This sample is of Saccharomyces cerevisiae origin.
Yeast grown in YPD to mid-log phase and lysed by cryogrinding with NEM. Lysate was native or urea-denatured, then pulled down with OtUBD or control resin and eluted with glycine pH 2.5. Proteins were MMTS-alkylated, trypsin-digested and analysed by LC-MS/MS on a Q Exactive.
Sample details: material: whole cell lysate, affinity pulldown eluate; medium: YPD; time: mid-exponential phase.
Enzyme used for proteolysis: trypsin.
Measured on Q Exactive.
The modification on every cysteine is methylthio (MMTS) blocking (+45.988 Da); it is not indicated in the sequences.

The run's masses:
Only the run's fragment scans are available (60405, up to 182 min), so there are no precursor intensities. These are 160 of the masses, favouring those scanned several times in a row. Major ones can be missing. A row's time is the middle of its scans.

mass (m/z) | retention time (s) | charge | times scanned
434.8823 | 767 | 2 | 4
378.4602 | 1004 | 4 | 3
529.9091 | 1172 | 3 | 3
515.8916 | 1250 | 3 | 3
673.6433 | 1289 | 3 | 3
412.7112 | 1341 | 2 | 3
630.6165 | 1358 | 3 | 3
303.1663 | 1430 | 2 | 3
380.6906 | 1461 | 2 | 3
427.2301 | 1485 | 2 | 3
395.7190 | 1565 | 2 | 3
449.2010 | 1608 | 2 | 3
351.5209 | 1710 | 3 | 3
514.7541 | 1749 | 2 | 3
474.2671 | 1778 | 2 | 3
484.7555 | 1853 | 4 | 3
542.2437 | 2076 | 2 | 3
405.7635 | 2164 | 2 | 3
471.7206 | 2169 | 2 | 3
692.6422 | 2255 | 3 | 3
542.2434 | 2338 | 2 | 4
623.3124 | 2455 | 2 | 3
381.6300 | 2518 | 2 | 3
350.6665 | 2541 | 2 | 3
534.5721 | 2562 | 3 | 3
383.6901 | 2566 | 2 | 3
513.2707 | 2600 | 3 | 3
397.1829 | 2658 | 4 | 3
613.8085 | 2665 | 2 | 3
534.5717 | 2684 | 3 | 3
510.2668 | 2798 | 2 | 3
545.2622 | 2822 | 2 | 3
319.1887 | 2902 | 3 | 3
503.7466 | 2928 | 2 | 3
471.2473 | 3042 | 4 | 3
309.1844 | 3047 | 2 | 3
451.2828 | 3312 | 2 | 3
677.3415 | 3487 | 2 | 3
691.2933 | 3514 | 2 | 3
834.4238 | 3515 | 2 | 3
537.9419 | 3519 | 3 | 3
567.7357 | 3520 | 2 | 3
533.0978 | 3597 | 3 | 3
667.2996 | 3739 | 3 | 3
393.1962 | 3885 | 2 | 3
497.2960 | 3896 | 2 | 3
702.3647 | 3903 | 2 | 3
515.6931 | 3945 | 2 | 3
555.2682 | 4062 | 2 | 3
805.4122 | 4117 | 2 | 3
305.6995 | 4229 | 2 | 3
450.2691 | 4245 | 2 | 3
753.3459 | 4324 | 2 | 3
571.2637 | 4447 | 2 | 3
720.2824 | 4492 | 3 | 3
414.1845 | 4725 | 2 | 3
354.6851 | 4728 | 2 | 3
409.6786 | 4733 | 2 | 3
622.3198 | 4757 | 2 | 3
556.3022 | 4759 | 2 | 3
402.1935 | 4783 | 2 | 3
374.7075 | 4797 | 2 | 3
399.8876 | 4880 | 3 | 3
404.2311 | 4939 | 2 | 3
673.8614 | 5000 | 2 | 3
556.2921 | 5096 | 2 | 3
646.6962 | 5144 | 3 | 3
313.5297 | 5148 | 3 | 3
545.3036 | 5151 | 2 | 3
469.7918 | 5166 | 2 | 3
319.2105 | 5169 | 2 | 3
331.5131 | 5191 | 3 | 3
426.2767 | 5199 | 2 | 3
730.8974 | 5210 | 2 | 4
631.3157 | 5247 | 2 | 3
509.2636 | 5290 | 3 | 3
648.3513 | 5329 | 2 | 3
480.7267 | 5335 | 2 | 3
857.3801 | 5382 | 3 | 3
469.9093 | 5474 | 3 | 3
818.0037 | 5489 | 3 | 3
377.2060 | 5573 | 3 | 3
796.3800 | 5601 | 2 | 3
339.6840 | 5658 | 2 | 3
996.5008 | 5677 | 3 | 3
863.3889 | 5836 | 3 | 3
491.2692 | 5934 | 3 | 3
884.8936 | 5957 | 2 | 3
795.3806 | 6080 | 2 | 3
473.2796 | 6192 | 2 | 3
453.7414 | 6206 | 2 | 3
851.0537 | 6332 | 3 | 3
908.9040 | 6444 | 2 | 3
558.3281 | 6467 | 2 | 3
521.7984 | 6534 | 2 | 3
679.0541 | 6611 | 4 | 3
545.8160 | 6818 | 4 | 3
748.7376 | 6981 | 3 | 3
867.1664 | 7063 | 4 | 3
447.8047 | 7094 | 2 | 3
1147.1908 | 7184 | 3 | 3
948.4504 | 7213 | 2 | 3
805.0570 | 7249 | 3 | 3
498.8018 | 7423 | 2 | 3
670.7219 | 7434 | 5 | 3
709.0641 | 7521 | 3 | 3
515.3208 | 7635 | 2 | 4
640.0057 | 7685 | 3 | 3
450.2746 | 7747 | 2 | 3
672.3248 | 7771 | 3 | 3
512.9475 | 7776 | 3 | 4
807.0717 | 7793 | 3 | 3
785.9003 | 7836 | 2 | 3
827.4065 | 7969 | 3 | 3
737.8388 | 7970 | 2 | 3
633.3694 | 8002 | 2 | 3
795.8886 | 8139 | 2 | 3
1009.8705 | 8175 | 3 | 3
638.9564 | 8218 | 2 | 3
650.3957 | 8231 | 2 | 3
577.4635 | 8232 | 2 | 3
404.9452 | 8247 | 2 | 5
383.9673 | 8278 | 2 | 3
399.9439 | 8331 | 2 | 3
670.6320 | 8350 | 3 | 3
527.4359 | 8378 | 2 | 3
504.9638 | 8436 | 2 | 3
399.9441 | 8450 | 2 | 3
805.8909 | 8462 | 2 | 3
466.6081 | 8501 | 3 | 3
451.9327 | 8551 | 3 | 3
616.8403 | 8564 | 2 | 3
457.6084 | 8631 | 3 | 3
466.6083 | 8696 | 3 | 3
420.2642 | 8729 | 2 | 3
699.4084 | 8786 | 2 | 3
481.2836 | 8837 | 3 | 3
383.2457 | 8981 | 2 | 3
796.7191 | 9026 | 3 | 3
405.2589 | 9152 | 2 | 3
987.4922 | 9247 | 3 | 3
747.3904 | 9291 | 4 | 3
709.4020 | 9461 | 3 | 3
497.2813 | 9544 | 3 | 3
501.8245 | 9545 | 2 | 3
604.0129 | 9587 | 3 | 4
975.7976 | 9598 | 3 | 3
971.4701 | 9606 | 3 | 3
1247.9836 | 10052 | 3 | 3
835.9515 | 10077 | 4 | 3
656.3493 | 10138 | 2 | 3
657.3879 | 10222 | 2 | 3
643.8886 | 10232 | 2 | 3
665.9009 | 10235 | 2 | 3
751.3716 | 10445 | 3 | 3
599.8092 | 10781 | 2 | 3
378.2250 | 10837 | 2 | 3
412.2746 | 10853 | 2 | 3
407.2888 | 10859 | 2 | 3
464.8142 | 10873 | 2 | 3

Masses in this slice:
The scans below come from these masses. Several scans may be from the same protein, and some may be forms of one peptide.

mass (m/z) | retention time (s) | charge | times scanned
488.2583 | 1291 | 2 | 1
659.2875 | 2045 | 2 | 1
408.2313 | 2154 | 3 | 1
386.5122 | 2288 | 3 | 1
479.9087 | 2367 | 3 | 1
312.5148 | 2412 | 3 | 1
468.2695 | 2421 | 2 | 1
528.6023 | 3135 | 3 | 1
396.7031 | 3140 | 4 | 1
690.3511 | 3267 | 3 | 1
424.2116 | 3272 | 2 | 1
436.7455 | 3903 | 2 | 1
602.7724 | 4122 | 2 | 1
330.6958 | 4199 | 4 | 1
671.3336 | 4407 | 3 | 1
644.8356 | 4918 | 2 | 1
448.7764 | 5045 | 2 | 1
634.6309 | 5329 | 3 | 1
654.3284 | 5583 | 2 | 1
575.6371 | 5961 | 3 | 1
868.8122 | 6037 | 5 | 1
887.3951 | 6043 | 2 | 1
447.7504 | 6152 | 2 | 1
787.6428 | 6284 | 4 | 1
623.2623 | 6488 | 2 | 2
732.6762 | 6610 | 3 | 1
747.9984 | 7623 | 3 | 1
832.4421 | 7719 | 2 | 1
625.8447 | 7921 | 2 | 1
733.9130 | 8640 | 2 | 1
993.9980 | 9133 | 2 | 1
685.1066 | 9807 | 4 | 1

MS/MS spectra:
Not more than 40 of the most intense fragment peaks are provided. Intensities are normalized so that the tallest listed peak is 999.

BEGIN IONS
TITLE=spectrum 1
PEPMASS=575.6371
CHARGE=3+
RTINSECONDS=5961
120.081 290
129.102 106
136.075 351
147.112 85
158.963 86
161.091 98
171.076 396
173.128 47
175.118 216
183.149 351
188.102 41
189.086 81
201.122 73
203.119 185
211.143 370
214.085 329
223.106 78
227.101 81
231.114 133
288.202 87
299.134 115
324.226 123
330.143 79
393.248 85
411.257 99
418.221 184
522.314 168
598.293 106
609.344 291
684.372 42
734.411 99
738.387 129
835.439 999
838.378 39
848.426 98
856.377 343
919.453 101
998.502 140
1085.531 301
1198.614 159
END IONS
Peptide candidates: {"STQPLLSYPESPIHR": "99%"}
From: Bud site selection protein 4 (BUD4, P47136)
Labelled peaks: 175.118 = y1 +R | 522.314 = y4 +PIH | 609.344 = y5 +S | 738.387 = y6 +E | 835.439 = y7 +P | 418.221 = y7 2+ | 998.502 = y8 +Y | 1085.531 = y9 +S | 1198.614 = y10 +L | 189.086 = b2 +ST | 171.076 = b2-H2O | 299.134 = b3-H2O | 161.091 = a2 | 173.128 = int(LS-CO) | 183.149 = int(PL-CO) | 201.122 = int(LS) | 211.143 = int(PL) | 227.101 = int(PE) | 324.226 = int(PLL) | 411.257 = int(PLLS) | 136.075 = imm Y

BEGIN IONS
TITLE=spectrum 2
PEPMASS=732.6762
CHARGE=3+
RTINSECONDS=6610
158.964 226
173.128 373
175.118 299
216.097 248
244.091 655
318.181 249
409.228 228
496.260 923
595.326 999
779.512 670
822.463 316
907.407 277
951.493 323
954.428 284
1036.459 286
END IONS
Peptide candidates: {"NESQDQSVEEVENIVSPHR": "90%"}
From: Nucleus export protein BRL1 (BRL1, P38770)
Labelled peaks: 175.118 = y1 +R | 409.228 = y3 +PH | 496.260 = y4 +S | 595.326 = y5 +V | 951.493 = y8 +ENI | 244.091 = b2 +NE | 216.097 = a2

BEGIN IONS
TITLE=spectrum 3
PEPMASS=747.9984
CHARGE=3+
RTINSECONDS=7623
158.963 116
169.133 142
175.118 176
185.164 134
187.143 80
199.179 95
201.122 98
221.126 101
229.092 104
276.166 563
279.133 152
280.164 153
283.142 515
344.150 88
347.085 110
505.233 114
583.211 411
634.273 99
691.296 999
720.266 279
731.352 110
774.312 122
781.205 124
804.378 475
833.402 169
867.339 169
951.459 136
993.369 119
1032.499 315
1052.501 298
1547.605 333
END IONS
Peptide candidates: {"VLDEGCSNEPVTFLGENDTR isolated at M+1": "90%"}
From: Bud site selection protein 4 (BUD4, P47136)
Labelled peaks: 175.118 = y1 +R | 276.166 = y2 +T | 505.233 = y4 +ND | 634.273 = y5 +E | 691.296 = y6 +G | 804.378 = y7 +L | 951.459 = y8 +F | 1052.501 = y9 +T | 993.369 = b9 | 185.164 = a2 | 201.122 = int(VT)

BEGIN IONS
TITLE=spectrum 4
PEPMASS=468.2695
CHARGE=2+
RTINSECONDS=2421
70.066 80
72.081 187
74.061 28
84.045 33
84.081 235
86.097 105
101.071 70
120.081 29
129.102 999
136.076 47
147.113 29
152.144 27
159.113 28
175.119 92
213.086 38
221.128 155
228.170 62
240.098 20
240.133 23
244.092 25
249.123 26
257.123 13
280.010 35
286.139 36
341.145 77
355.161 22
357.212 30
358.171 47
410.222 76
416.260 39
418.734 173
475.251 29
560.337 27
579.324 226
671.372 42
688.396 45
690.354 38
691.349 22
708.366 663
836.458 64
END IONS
Peptide candidates: {"VKEYQLR": "99%"}
From: Large ribosomal subunit protein uL5A (RPL11A, P0C0W9) (or a close relative)
Labelled peaks: 175.119 = y1 +R | 416.260 = y3 +QL | 579.324 = y4 +Y | 708.366 = y5 +E | 836.458 = y6 +K | 418.734 = y6 2+ | 228.170 = b2 +VK | 357.212 = b3 +E | 690.354 = y5-H2O | 410.222 = y6-NH3 2+ | 72.081 = imm V | 84.045 = imm E-H2O | 84.081 = imm K-NH3 | 86.097 = imm L/I | 101.071 = imm Q | 136.076 = imm Y

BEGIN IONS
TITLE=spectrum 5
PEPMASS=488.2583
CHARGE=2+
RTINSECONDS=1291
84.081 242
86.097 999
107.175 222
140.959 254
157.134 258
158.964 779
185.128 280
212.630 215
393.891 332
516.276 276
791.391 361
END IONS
Peptide candidates: {"LAEEEKTR": "60%", "something else": "40%"}
From: Bud site selection protein 4 (BUD4, P47136), if the peptide is right
Labelled peaks: 791.391 = y6 | 185.128 = b2 +LA | 516.276 = y4-NH3 | 157.134 = a2 | 84.081 = imm K-NH3 | 86.097 = imm L/I

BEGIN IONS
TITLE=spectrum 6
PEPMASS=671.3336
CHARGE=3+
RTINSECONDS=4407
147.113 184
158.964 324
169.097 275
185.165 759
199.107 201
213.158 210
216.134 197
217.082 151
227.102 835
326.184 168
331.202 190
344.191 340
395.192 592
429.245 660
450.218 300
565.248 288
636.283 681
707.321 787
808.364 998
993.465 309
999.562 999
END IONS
Peptide candidates: {"VIPAPEPVSENATAADSSEK": "90%"}
From: tRNA (adenine(58)-N(1))-methyltransferase non-catalytic subunit TRM6 (GCD10, P41814)
Labelled peaks: 147.113 = y1 +K | 450.218 = y4 +SSE | 565.248 = y5 +D | 636.283 = y6 +A | 707.321 = y7 +A | 808.364 = y8 +T | 993.465 = y10 +NA | 213.158 = b2 +VI | 185.165 = a2 | 169.097 = int(PA) | 199.107 = int(PE-CO) | 217.082 = int(SE) | 227.102 = int(PE) | 395.192 = int(PAPE)

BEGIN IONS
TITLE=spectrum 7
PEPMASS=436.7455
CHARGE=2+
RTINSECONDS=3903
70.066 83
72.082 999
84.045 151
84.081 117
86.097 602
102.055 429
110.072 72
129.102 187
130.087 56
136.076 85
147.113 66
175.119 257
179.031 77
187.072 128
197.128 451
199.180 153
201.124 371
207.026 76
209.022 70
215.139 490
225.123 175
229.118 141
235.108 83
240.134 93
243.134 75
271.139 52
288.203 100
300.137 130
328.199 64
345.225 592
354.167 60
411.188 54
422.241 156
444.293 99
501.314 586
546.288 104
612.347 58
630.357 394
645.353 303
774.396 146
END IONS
Peptide candidates: {"ELEGVGIR": "99%"}
From: Ribosome-interacting GTPase 1 (RBG1, P39729)
Labelled peaks: 175.119 = y1 +R | 288.203 = y2 +I | 345.225 = y3 +G | 444.293 = y4 +V | 501.314 = y5 +G | 630.357 = y6 +E | 243.134 = b2 +EL | 328.199 = y3-NH3 | 612.347 = y6-H2O | 225.123 = b2-H2O | 354.167 = b3-H2O | 411.188 = b4-H2O | 102.055 = a1 | 215.139 = a2 | 187.072 = int(EG) | 72.082 = imm V | 84.045 = imm E-H2O | 86.097 = imm L/I

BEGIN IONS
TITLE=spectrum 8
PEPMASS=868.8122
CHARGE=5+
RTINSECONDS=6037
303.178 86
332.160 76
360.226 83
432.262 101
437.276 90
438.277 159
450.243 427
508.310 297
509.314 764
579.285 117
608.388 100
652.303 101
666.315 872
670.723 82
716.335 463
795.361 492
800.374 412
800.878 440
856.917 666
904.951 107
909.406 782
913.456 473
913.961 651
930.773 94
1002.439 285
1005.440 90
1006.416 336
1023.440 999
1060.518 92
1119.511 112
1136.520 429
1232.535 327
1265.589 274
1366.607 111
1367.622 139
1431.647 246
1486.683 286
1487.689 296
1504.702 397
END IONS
Peptide candidates: {"KLHQESEHANEQPAIIPQKDSSEETFTELNNESEFQR": "90%"}
From: Bud site selection protein 4 (BUD4, P47136)
Labelled peaks: 303.178 = y2 +QR | 450.243 = y3 +F | 579.285 = y4 +E | 666.315 = y5 +S | 795.361 = y6 +E | 909.406 = y7 +N | 1023.440 = y8 +N | 1136.520 = y9 +L | 1265.589 = y10 +E | 1366.607 = y11 +T | 1060.518 = b9 | 652.303 = b11 2+ +NE | 1431.647 = b12 +Q | 716.335 = b12 2+ | 800.374 = b14 2+ +PA | 856.917 = b15 2+ +I | 913.456 = b16 2+ +I | 1487.689 = b26 2+ | 1005.440 = y8-H2O | 1006.416 = y8-NH3 | 1119.511 = y9-NH3 | 904.951 = b16-NH3 2+ | 800.878 = b14 2+ 13C | 913.961 = b16 2+ 13C

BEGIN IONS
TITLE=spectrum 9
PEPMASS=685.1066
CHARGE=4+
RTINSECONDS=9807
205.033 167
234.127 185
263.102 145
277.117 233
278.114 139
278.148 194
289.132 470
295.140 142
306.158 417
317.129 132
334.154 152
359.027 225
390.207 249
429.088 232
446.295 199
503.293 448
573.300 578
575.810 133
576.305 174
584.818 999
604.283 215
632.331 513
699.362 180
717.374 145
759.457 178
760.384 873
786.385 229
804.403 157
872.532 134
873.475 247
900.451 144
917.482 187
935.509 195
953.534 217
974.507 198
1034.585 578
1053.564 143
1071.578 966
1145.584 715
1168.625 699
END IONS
Peptide candidates: {"EHVHTISLLDFFEPPTLQEIQSR isolated at M+1": "99%"}
From: tRNA (adenine(58)-N(1))-methyltransferase non-catalytic subunit TRM6 (GCD10, P41814)
Labelled peaks: 390.207 = y3 +QSR | 503.293 = y4 +I | 632.331 = y5 +E | 760.384 = y6 +Q | 873.475 = y7 +L | 1071.578 = y9 +PT | 1168.625 = y10 +P | 584.818 = y10 2+ | 604.283 = b5 | 717.374 = b6 +I | 804.403 = b7 +S | 917.482 = b8 +L | 1145.584 = b10 +LD | 573.300 = b10 2+ | 1053.564 = y9-H2O | 575.810 = y10-H2O 2+ | 576.305 = y10-NH3 2+ | 699.362 = b6-H2O | 786.385 = b7-H2O | 263.102 = int(DF) | 277.117 = int(FE)

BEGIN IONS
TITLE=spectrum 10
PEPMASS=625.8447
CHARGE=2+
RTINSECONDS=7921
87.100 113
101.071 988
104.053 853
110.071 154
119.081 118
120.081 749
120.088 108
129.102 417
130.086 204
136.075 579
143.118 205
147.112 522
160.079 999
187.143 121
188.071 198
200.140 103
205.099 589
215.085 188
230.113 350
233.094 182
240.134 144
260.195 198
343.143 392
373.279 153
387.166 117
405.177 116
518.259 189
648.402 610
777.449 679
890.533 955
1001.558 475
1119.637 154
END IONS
Peptide candidates: {"MTQLEFQLLK": "99%"}
From: Chitin synthase 3 (CHS3, P29465)
Labelled peaks: 147.112 = y1 +K | 260.195 = y2 +L | 373.279 = y3 +L | 648.402 = y5 +FQ | 777.449 = y6 +E | 890.533 = y7 +L | 1119.637 = y9 +TQ | 233.094 = b2 +MT | 129.102 = y1-H2O | 130.086 = y1-NH3 | 1001.558 = y8-NH3 | 215.085 = b2-H2O | 343.143 = b3-H2O | 205.099 = a2 | 230.113 = int(TQ) | 387.166 = int(EFQ-H2O) | 405.177 = int(EFQ) | 518.259 = int(QLEF) | 101.071 = imm Q | 104.053 = imm M | 120.081 = imm F

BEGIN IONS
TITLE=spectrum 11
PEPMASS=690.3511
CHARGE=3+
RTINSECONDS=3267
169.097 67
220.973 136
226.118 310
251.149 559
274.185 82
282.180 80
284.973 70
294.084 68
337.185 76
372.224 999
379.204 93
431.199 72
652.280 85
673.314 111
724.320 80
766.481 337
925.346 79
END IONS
Peptide candidates: {"LHQESEHANEQPAIIPQK": "90%"}
From: Bud site selection protein 4 (BUD4, P47136)
Labelled peaks: 372.224 = y3 +PQK | 766.481 = y7 | 251.149 = b2 +LH | 379.204 = b3 +Q | 724.320 = b6 +ESE | 431.199 = b7 2+ +H | 652.280 = b11 2+ | 169.097 = int(PA) | 226.118 = int(QP) | 282.180 = int(PAI)

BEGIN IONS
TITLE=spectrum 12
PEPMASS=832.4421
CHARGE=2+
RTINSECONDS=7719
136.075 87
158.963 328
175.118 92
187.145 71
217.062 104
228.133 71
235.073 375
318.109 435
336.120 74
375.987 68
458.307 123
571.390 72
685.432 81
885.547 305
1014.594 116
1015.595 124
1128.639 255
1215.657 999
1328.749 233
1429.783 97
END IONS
Peptide candidates: {"M[Oxidation]STISNESLNLGLLR": "90%"}
From: Bud site selection protein 4 (BUD4, P47136)
Labelled peaks: 175.118 = y1 +R | 458.307 = y4 +GLL | 571.390 = y5 +L | 685.432 = y6 +N | 885.547 = y8 +SL | 1014.594 = y9 +E | 1128.639 = y10 +N | 1215.657 = y11 +S | 1328.749 = y12 +I | 1429.783 = y13 +T | 235.073 = b2 +M[Oxidation]S | 336.120 = b3 +T | 217.062 = b2-H2O | 318.109 = b3-H2O | 228.133 = int(LN) | 1015.595 = y9 13C

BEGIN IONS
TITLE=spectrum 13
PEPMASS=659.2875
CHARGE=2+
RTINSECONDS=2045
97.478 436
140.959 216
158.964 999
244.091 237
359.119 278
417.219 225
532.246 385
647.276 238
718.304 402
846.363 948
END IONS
Peptide candidates: {"NEDIQADN[Deamidated]GGQR": "99%"}
From: Bud site selection protein 4 (BUD4, P47136)
Labelled peaks: 417.219 = y4 | 532.246 = y5 +N[Deamidated] | 647.276 = y6 +D | 718.304 = y7 +A | 846.363 = y8 +Q | 244.091 = b2 +NE | 359.119 = b3 +D

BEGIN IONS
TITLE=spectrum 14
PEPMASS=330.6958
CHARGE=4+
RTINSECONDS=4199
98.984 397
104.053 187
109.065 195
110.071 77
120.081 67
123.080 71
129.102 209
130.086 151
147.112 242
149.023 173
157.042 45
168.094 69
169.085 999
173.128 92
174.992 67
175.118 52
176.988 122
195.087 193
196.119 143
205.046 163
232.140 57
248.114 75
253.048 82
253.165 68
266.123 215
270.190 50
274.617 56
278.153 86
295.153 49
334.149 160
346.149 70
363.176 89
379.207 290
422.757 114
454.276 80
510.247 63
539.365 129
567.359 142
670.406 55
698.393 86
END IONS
Peptide candidates: {"GHAPLIRPSIMK": "99%"}
From: Bud site selection protein 4 (BUD4, P47136)
Labelled peaks: 147.112 = y1 +K | 278.153 = y2 +M | 196.119 = y3 2+ +I | 422.757 = y7 2+ | 195.087 = b2 +GH | 266.123 = b3 +A | 363.176 = b4 +P | 129.102 = y1-H2O | 130.086 = y1-NH3 | 248.114 = b3-H2O | 454.276 = int(IRPS) | 104.053 = imm M | 110.071 = imm H

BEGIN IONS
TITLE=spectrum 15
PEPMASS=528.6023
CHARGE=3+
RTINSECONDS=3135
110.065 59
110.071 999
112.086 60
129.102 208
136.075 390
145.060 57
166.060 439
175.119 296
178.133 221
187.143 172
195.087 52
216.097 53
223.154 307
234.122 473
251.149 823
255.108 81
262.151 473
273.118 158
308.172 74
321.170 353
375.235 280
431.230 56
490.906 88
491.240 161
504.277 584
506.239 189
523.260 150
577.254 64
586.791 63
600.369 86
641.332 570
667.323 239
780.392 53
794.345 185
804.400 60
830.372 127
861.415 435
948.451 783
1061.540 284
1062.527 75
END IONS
Peptide candidates: {"LHGSQLSGYHEISR": "99%"}
From: Bud site selection protein 4 (BUD4, P47136)
Labelled peaks: 175.119 = y1 +R | 262.151 = y2 +S | 375.235 = y3 +I | 504.277 = y4 +E | 641.332 = y5 +H | 321.170 = y5 2+ | 804.400 = y6 +Y | 861.415 = y7 +G | 948.451 = y8 +S | 1061.540 = y9 +L | 667.323 = y12 2+ +GSQ | 490.906 = y13 3+ +H | 251.149 = b2 +LH | 308.172 = b3 +G | 523.260 = b5 +SQ | 780.392 = b8 +LSG | 586.791 = y10-NH3 2+ | 506.239 = b5-NH3 | 1062.527 = b10-H2O | 223.154 = a2 | 145.060 = int(GS) | 195.087 = int(HG) | 216.097 = int(SQ) | 255.108 = int(GSQ-H2O) | 273.118 = int(GSQ) | 110.071 = imm H | 112.086 = imm R-NH3 | 136.075 = imm Y

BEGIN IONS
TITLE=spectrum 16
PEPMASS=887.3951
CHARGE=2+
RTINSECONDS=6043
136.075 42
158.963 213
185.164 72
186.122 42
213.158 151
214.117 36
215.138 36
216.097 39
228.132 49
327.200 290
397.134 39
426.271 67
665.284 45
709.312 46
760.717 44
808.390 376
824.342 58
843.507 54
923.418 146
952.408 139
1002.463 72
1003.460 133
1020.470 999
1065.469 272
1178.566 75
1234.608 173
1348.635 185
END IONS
Peptide candidates: {"ETDSYLLQDMNTTDK": "90%"}
From: Chitin synthase 3 (CHS3, P29465)
Labelled peaks: 824.342 = y7 | 952.408 = y8 +Q | 1178.566 = y10 +LL | 1065.469 = b9 | 136.075 = imm Y

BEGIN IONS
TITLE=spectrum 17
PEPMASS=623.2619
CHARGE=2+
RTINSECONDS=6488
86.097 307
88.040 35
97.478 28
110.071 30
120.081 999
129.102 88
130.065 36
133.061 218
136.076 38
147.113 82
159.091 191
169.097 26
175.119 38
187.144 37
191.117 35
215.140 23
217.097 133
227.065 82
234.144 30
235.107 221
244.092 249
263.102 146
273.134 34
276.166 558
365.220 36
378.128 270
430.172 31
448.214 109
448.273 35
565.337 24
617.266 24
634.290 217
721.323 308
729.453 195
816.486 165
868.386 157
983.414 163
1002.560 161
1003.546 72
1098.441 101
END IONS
Peptide candidates: {"FDDFSWGDTR": "99%"}
From: Chitin synthase 3 (CHS3, P29465)
Labelled peaks: 175.119 = y1 +R | 276.166 = y2 +T | 448.214 = y4 +GD | 634.290 = y5 +W | 721.323 = y6 +S | 868.386 = y7 +F | 983.414 = y8 +D | 1098.441 = y9 +D | 263.102 = b2 +FD | 378.128 = b3 +D | 617.266 = y5-NH3 | 235.107 = a2 | 88.040 = imm D | 120.081 = imm F | 159.091 = imm W

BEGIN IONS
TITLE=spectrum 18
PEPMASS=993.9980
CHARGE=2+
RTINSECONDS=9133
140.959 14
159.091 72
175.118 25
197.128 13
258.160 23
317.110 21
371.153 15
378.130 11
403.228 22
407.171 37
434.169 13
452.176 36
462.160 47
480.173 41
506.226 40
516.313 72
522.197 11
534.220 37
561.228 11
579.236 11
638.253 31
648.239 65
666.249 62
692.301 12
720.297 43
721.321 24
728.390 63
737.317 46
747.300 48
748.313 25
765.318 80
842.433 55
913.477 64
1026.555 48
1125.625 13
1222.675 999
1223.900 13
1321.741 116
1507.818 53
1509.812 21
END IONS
Peptide candidates: {"GSDGYWVPVLANPDIVER": "99%"}
From: Chitin synthase 3 (CHS3, P29465)
Labelled peaks: 175.118 = y1 +R | 403.228 = y3 +VE | 516.313 = y4 +I | 728.390 = y6 +PD | 842.433 = y7 +N | 913.477 = y8 +A | 1026.555 = y9 +L | 1125.625 = y10 +V | 1222.675 = y11 +P | 1321.741 = y12 +V | 1507.818 = y13 +W | 317.110 = b4 | 480.173 = b5 +Y | 666.249 = b6 +W | 765.318 = b7 +V | 462.160 = b5-H2O | 648.239 = b6-H2O | 747.300 = b7-H2O | 452.176 = a5 | 638.253 = a6 | 197.128 = int(VP) | 407.171 = int(GYW) | 522.197 = int(DGYW) | 159.091 = imm W

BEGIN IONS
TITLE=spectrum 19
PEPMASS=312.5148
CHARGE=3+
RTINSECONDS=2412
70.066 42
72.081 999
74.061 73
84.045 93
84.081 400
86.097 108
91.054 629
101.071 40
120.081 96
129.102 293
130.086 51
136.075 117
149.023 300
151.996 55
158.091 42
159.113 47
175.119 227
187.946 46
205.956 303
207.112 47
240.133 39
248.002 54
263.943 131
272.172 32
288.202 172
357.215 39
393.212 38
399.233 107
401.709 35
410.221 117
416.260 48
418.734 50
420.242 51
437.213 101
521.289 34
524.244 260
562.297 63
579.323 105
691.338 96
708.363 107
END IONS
The same neutral mass as scan 4, at another charge and at about the same time. Shared peaks include that scan's b3, y1, y3, y4, y5 and y6 2+.
Peptide candidates: {"VKEYQLR": "99%"}
From: Large ribosomal subunit protein uL5A (RPL11A, P0C0W9) (or a close relative)
Labelled peaks: 175.119 = y1 +R | 288.202 = y2 +L | 416.260 = y3 +Q | 579.323 = y4 +Y | 708.363 = y5 +E | 418.734 = y6 2+ +K | 357.215 = b3 +VKE | 158.091 = y1-NH3 | 399.233 = y3-NH3 | 562.297 = y4-NH3 | 691.338 = y5-NH3 | 410.221 = y6-NH3 2+ | 72.081 = imm V | 84.045 = imm E-H2O | 84.081 = imm K-NH3 | 86.097 = imm L/I | 101.071 = imm Q | 136.075 = imm Y

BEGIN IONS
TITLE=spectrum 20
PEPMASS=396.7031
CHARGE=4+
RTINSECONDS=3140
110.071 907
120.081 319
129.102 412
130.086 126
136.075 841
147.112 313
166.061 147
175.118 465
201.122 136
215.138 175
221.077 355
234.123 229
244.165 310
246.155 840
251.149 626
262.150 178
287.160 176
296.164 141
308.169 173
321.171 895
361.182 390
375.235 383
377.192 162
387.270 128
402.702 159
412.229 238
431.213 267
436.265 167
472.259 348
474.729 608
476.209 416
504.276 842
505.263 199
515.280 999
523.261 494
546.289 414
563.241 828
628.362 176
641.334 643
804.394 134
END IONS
The same neutral mass as scan 15, in a different charge state and at about the same time. Recurring here: scan 15's b5, y1, y2, y3, y4, y5, y5 2+ and y6.
Peptide candidates: {"LHGSQLSGYHEISR": "99%"}
From: Bud site selection protein 4 (BUD4, P47136)
Labelled peaks: 175.118 = y1 +R | 262.150 = y2 +S | 375.235 = y3 +I | 504.276 = y4 +E | 641.334 = y5 +H | 321.171 = y5 2+ | 804.394 = y6 +Y | 402.702 = y6 2+ | 431.213 = y7 2+ +G | 474.729 = y8 2+ +S | 251.149 = b2 +LH | 308.169 = b3 +G | 523.261 = b5 +SQ | 377.192 = b4-H2O | 201.122 = int(LS) | 110.071 = imm H | 136.075 = imm Y

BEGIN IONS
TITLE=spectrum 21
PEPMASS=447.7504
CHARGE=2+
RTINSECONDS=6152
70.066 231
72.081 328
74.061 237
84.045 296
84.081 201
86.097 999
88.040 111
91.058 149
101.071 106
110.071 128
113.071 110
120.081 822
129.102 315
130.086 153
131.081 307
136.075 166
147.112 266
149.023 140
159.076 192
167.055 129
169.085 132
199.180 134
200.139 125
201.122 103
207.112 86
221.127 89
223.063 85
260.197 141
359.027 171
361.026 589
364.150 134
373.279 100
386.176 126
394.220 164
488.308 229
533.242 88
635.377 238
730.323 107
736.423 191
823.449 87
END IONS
Peptide candidates: {"ASTFDLLK": "99%"}
From: Chitin synthase 3 (CHS3, P29465)
Labelled peaks: 147.112 = y1 +K | 260.197 = y2 +L | 373.279 = y3 +L | 488.308 = y4 +D | 635.377 = y5 +F | 736.423 = y6 +T | 823.449 = y7 +S | 159.076 = b2 +AS | 129.102 = y1-H2O | 130.086 = y1-NH3 | 131.081 = a2 | 364.150 = int(TFD) | 74.061 = imm T | 84.081 = imm K-NH3 | 86.097 = imm L/I | 88.040 = imm D | 120.081 = imm F

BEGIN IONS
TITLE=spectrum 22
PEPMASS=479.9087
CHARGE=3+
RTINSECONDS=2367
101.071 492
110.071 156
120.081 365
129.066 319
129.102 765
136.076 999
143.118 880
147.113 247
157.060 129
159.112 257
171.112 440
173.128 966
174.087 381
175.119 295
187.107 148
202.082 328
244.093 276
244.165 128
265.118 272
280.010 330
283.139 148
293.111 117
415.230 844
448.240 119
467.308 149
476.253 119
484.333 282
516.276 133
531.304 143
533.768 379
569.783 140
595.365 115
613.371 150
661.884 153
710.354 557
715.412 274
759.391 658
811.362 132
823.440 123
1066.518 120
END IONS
Peptide candidates: {"NSVAN[Deamidated]GALGHANSPK": "90%"}
From: Bud site selection protein 4 (BUD4, P47136)
Labelled peaks: 147.113 = y1 +K | 244.165 = y2 +P | 516.276 = y5 +ANS | 710.354 = y7 +GH | 823.440 = y8 +L | 476.253 = y10 2+ +GA | 1066.518 = y11 +N[Deamidated] | 533.768 = y11 2+ | 202.082 = b2 +NS | 129.102 = y1-H2O | 283.139 = b3-H2O | 174.087 = a2 | 244.093 = int(AN[Deamidated]G) | 110.071 = imm H

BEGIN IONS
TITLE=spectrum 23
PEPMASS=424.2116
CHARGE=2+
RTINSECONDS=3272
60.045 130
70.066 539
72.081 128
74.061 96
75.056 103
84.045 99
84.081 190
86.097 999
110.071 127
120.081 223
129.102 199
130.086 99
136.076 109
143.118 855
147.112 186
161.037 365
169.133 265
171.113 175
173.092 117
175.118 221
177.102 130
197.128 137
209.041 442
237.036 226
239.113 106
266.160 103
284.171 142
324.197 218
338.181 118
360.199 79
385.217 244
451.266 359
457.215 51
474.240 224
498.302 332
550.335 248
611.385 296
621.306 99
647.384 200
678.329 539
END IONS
Peptide candidates: {"SCLLTHK": "99%"}
From: Epsin-5 (ENT5, Q03769)
Labelled peaks: 147.112 = y1 +K | 284.171 = y2 +H | 385.217 = y3 +T | 498.302 = y4 +L | 611.385 = y5 +L | 237.036 = b2 +SC | 129.102 = y1-H2O | 130.086 = y1-NH3 | 266.160 = y2-H2O | 60.045 = a1 | 209.041 = a2 | 74.061 = imm T | 84.081 = imm K-NH3 | 86.097 = imm L/I | 110.071 = imm H

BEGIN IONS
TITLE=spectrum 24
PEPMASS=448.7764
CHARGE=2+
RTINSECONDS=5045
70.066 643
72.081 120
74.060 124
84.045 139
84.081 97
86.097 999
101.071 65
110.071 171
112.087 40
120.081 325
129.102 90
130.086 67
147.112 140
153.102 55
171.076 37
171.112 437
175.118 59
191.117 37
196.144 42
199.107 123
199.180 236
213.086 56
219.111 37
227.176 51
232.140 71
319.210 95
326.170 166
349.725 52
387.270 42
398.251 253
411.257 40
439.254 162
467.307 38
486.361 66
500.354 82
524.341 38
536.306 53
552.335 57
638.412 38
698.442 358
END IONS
Peptide candidates: {"TPPDILIK": "99%"}
From: Ribosome-interacting GTPase 1 (RBG1, P39729)
Labelled peaks: 147.112 = y1 +K | 486.361 = y4 +ILI | 698.442 = y6 +PD | 349.725 = y6 2+ | 398.251 = y7 2+ +P | 199.107 = b2 +TP | 129.102 = y1-H2O | 130.086 = y1-NH3 | 74.060 = a1 | 171.112 = a2 | 199.180 = int(IL-CO) | 213.086 = int(PD) | 227.176 = int(IL) | 326.170 = int(PDI) | 439.254 = int(PDIL) | 536.306 = int(PPDIL) | 552.335 = int(PDILI) | 70.066 = imm P | 84.081 = imm K-NH3 | 86.097 = imm L/I

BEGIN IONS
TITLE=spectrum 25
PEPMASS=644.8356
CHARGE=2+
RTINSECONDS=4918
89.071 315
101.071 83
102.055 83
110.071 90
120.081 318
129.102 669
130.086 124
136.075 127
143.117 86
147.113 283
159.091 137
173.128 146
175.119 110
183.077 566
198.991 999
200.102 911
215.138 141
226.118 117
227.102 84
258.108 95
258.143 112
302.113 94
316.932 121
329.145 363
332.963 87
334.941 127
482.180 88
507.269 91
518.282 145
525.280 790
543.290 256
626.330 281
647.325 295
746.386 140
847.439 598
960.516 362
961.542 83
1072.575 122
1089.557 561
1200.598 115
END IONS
Peptide candidates: {"AQELTVEEIEK": "99%"}
From: tRNA (adenine(58)-N(1))-methyltransferase non-catalytic subunit TRM6 (GCD10, P41814)
Labelled peaks: 147.113 = y1 +K | 518.282 = y4 +EIE | 647.325 = y5 +E | 746.386 = y6 +V | 847.439 = y7 +T | 960.516 = y8 +L | 1089.557 = y9 +E | 200.102 = b2 +AQ | 329.145 = b3 +E | 129.102 = y1-H2O | 130.086 = y1-NH3 | 258.143 = y2-H2O | 1200.598 = y10-NH3 | 183.077 = b2-NH3 | 215.138 = int(LT) | 258.108 = int(QE) | 101.071 = imm Q | 102.055 = imm E

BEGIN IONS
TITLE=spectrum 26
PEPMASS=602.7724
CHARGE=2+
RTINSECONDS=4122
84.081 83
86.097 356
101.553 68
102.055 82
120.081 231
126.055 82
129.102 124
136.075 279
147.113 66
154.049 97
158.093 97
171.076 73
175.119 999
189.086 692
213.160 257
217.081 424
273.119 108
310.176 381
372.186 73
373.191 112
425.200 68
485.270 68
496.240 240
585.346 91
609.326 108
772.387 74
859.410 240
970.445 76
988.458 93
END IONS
Peptide candidates: {"SEESYIADYK": "99%"}
From: Bud site selection protein 4 (BUD4, P47136)
Labelled peaks: 147.113 = y1 +K | 310.176 = y2 +Y | 425.200 = y3 +D | 496.240 = y4 +A | 609.326 = y5 +I | 772.387 = y6 +Y | 859.410 = y7 +S | 988.458 = y8 +E | 217.081 = b2 +SE | 129.102 = y1-H2O | 970.445 = y8-H2O | 189.086 = a2 | 84.081 = imm K-NH3 | 86.097 = imm L/I | 102.055 = imm E | 136.075 = imm Y

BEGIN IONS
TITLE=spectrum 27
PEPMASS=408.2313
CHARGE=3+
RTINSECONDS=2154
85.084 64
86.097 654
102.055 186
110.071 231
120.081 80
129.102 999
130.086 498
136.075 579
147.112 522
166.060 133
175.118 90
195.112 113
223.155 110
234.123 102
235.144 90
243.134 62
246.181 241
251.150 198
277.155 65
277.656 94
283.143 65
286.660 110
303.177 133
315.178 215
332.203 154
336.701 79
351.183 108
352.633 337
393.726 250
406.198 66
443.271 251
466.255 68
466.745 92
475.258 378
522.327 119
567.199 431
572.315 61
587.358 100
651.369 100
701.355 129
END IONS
Peptide candidates: {"RGTKEEIYVK": "99%"}
From: Signal peptidase complex subunit 2 (SPC2, Q04969)
Labelled peaks: 147.112 = y1 +K | 246.181 = y2 +V | 522.327 = y4 +IY | 651.369 = y5 +E | 315.178 = b3 +RGT | 443.271 = b4 +K | 572.315 = b5 +E | 286.660 = b5 2+ | 701.355 = b6 +E | 351.183 = b6 2+ | 129.102 = y1-H2O | 130.086 = y1-NH3 | 277.656 = b5-H2O 2+ | 243.134 = int(EI) | 277.155 = int(IY) | 406.198 = int(EIY) | 86.097 = imm L/I | 102.055 = imm E | 136.075 = imm Y

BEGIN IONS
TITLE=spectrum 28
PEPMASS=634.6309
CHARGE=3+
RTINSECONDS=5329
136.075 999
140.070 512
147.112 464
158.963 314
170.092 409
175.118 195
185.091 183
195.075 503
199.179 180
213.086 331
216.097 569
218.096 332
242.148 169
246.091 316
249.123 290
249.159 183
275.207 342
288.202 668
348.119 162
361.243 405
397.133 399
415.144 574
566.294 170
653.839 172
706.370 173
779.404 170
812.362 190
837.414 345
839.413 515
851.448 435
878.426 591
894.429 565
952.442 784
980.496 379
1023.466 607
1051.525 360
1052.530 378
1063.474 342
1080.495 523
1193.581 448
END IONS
Peptide candidates: {"ETDSYLLQDMNTTDKK": "99%"}
From: Chitin synthase 3 (CHS3, P29465)
Labelled peaks: 147.112 = y1 +K | 275.207 = y2 +K | 706.370 = y6 | 837.414 = y7 +M | 952.442 = y8 +D | 1080.495 = y9 +Q | 1193.581 = y10 +L | 653.839 = y11 2+ +L | 1063.474 = y9-NH3 | 213.086 = b2-H2O | 415.144 = b4-H2O | 136.075 = imm Y

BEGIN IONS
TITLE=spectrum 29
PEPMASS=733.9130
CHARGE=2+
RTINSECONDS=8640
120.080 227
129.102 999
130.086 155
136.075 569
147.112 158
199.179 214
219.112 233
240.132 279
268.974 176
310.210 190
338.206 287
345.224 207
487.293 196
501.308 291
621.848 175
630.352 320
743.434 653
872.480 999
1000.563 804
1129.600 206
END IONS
Compared with scan 7, the neutral mass is about 594.34 Da heavier. Recurring here: scan 7's y3, y5 and y6.
Peptide candidates: {"[Gln->pyro-Glu]-QIIEKELEGVGIR": "99%"}
From: Ribosome-interacting GTPase 1 (RBG1, P39729)
Labelled peaks: 345.224 = y3 +GIR | 501.308 = y5 +GV | 630.352 = y6 +E | 743.434 = y7 +L | 872.480 = y8 +E | 1000.563 = y9 +K | 1129.600 = y10 +E | 621.848 = y11 2+ +I | 338.206 = b3 +[Gln->pyro-Glu]-QII | 310.210 = a3

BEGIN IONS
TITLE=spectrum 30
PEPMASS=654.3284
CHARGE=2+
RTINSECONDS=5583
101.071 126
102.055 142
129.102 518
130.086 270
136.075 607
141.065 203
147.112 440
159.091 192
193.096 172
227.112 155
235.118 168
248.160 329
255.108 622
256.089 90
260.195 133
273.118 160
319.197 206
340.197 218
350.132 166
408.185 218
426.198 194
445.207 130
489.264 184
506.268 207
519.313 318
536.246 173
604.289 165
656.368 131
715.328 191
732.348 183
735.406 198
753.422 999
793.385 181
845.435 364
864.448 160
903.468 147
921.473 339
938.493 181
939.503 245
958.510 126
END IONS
Peptide candidates: {"EGYLLQDGGDLK": "99%"}
From: Bud site selection protein 4 (BUD4, P47136)
Labelled peaks: 147.112 = y1 +K | 260.195 = y2 +L | 489.264 = y5 +GGD | 604.289 = y6 +D | 732.348 = y7 +Q | 845.435 = y8 +L | 958.510 = y9 +L | 350.132 = b3 +EGY | 129.102 = y1-H2O | 130.086 = y1-NH3 | 445.207 = b4-H2O | 102.055 = a1 | 101.071 = imm Q | 136.075 = imm Y

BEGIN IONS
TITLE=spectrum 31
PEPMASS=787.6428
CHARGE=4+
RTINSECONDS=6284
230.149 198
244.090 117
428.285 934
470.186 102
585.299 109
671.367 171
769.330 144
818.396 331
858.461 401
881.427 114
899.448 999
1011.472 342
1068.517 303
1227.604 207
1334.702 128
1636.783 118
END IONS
Peptide candidates: {"TKSPEENIINGSEIGVDHGEAAEVNEPLAK": "60%", "something else": "40%"}
From: Bud site selection protein 4 (BUD4, P47136), if the peptide is right
Labelled peaks: 428.285 = y4 | 671.367 = y6 +NE | 1227.604 = y12 | 818.396 = y16 2+ | 1068.517 = y21 2+ | 230.149 = b2 +TK | 899.448 = b8 | 769.330 = b7-NH3 | 881.427 = b8-H2O | 244.090 = int(EN) | 470.186 = int(PEEN)

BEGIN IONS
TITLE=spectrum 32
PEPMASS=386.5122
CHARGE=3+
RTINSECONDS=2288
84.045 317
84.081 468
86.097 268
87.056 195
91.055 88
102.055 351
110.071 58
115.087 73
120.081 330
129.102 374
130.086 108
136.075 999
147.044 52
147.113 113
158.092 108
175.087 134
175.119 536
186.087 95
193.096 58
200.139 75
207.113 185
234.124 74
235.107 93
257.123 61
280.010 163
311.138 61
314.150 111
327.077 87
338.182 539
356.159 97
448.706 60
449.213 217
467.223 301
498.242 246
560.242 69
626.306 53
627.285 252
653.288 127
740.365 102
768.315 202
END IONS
Peptide candidates: {"NFKDGEEYR": "99%"}
From: Bud site selection protein 4 (BUD4, P47136)
Labelled peaks: 175.119 = y1 +R | 338.182 = y2 +Y | 467.223 = y3 +E | 653.288 = y5 +GE | 768.315 = y6 +D | 448.706 = y7 2+ +K | 158.092 = y1-NH3 | 449.213 = y3-H2O | 87.056 = a1 | 234.124 = a2 | 84.045 = imm E-H2O | 84.081 = imm K-NH3 | 102.055 = imm E | 120.081 = imm F | 136.075 = imm Y

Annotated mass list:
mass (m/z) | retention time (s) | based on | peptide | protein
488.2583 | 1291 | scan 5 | LAEEEKTR (uncertain) | BUD4, if the peptide is right
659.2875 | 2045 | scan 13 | NEDIQADN[Deamidated]GGQR | BUD4
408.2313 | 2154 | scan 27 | RGTKEEIYVK | SPC2
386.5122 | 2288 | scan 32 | NFKDGEEYR | BUD4
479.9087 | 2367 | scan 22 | NSVAN[Deamidated]GALGHANSPK | BUD4
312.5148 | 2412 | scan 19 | VKEYQLR | RPL11A (or a close relative)
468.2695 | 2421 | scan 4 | VKEYQLR | RPL11A (or a close relative)
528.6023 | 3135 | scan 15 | LHGSQLSGYHEISR | BUD4
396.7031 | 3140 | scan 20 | LHGSQLSGYHEISR | BUD4
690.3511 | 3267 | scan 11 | LHQESEHANEQPAIIPQK | BUD4
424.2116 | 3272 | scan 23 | SCLLTHK | ENT5
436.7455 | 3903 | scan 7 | ELEGVGIR | RBG1
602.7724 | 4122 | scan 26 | SEESYIADYK | BUD4
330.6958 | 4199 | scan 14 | GHAPLIRPSIMK | BUD4
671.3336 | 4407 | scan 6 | VIPAPEPVSENATAADSSEK | GCD10
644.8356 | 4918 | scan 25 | AQELTVEEIEK | GCD10
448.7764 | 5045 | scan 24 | TPPDILIK | RBG1
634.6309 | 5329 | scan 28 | ETDSYLLQDMNTTDKK | CHS3
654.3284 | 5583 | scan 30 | EGYLLQDGGDLK | BUD4
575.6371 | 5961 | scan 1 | STQPLLSYPESPIHR | BUD4
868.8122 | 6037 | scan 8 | KLHQESEHANEQPAIIPQKDSSEETFTELNNESEFQR | BUD4
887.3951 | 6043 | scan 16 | ETDSYLLQDMNTTDK | CHS3
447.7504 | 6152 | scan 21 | ASTFDLLK | CHS3
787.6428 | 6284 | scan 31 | TKSPEENIINGSEIGVDHGEAAEVNEPLAK (uncertain) | BUD4, if the peptide is right
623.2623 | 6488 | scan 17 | FDDFSWGDTR | CHS3
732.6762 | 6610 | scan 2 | NESQDQSVEEVENIVSPHR | BRL1
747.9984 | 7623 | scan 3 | VLDEGCSNEPVTFLGENDTR isolated at M+1 | BUD4
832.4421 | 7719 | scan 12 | M[Oxidation]STISNESLNLGLLR | BUD4
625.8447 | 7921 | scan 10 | MTQLEFQLLK | CHS3
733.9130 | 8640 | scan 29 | [Gln->pyro-Glu]-QIIEKELEGVGIR | RBG1
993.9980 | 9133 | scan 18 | GSDGYWVPVLANPDIVER | CHS3
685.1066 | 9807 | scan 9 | EHVHTISLLDFFEPPTLQEIQSR isolated at M+1 | GCD10

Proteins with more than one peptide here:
- Scans 1, 3, 8, 11, 12, 13, 14, 15, 20, 22, 26, 30 and 32: 12 peptides of Bud site selection protein 4 (BUD4, P47136). These scans cover residues 74-88, 107-121, 157-171, 347-366, 422-431, 442-487, 737-748, 1306-1317, 1327-1340 and 1357-1368 of its 1447 residues. Scans 5 and 31 may belong here too.
- Scans 6, 9 and 25: 3 peptides of tRNA (adenine(58)-N(1))-methyltransferase non-catalytic subunit TRM6 (GCD10, P41814). These scans cover residues 136-146, 294-316 and 448-467 of its 478 residues.
- Scans 7, 24 and 29: 3 peptides of Ribosome-interacting GTPase 1 (RBG1, P39729). These scans cover residues 160-172 and 176-183 of its 369 residues.
- Scans 10, 16, 17, 18, 21 and 28: 6 peptides of Chitin synthase 3 (CHS3, P29465). These scans cover residues 104-119, 536-543, 806-815, 917-934 and 1109-1118 of its 1165 residues.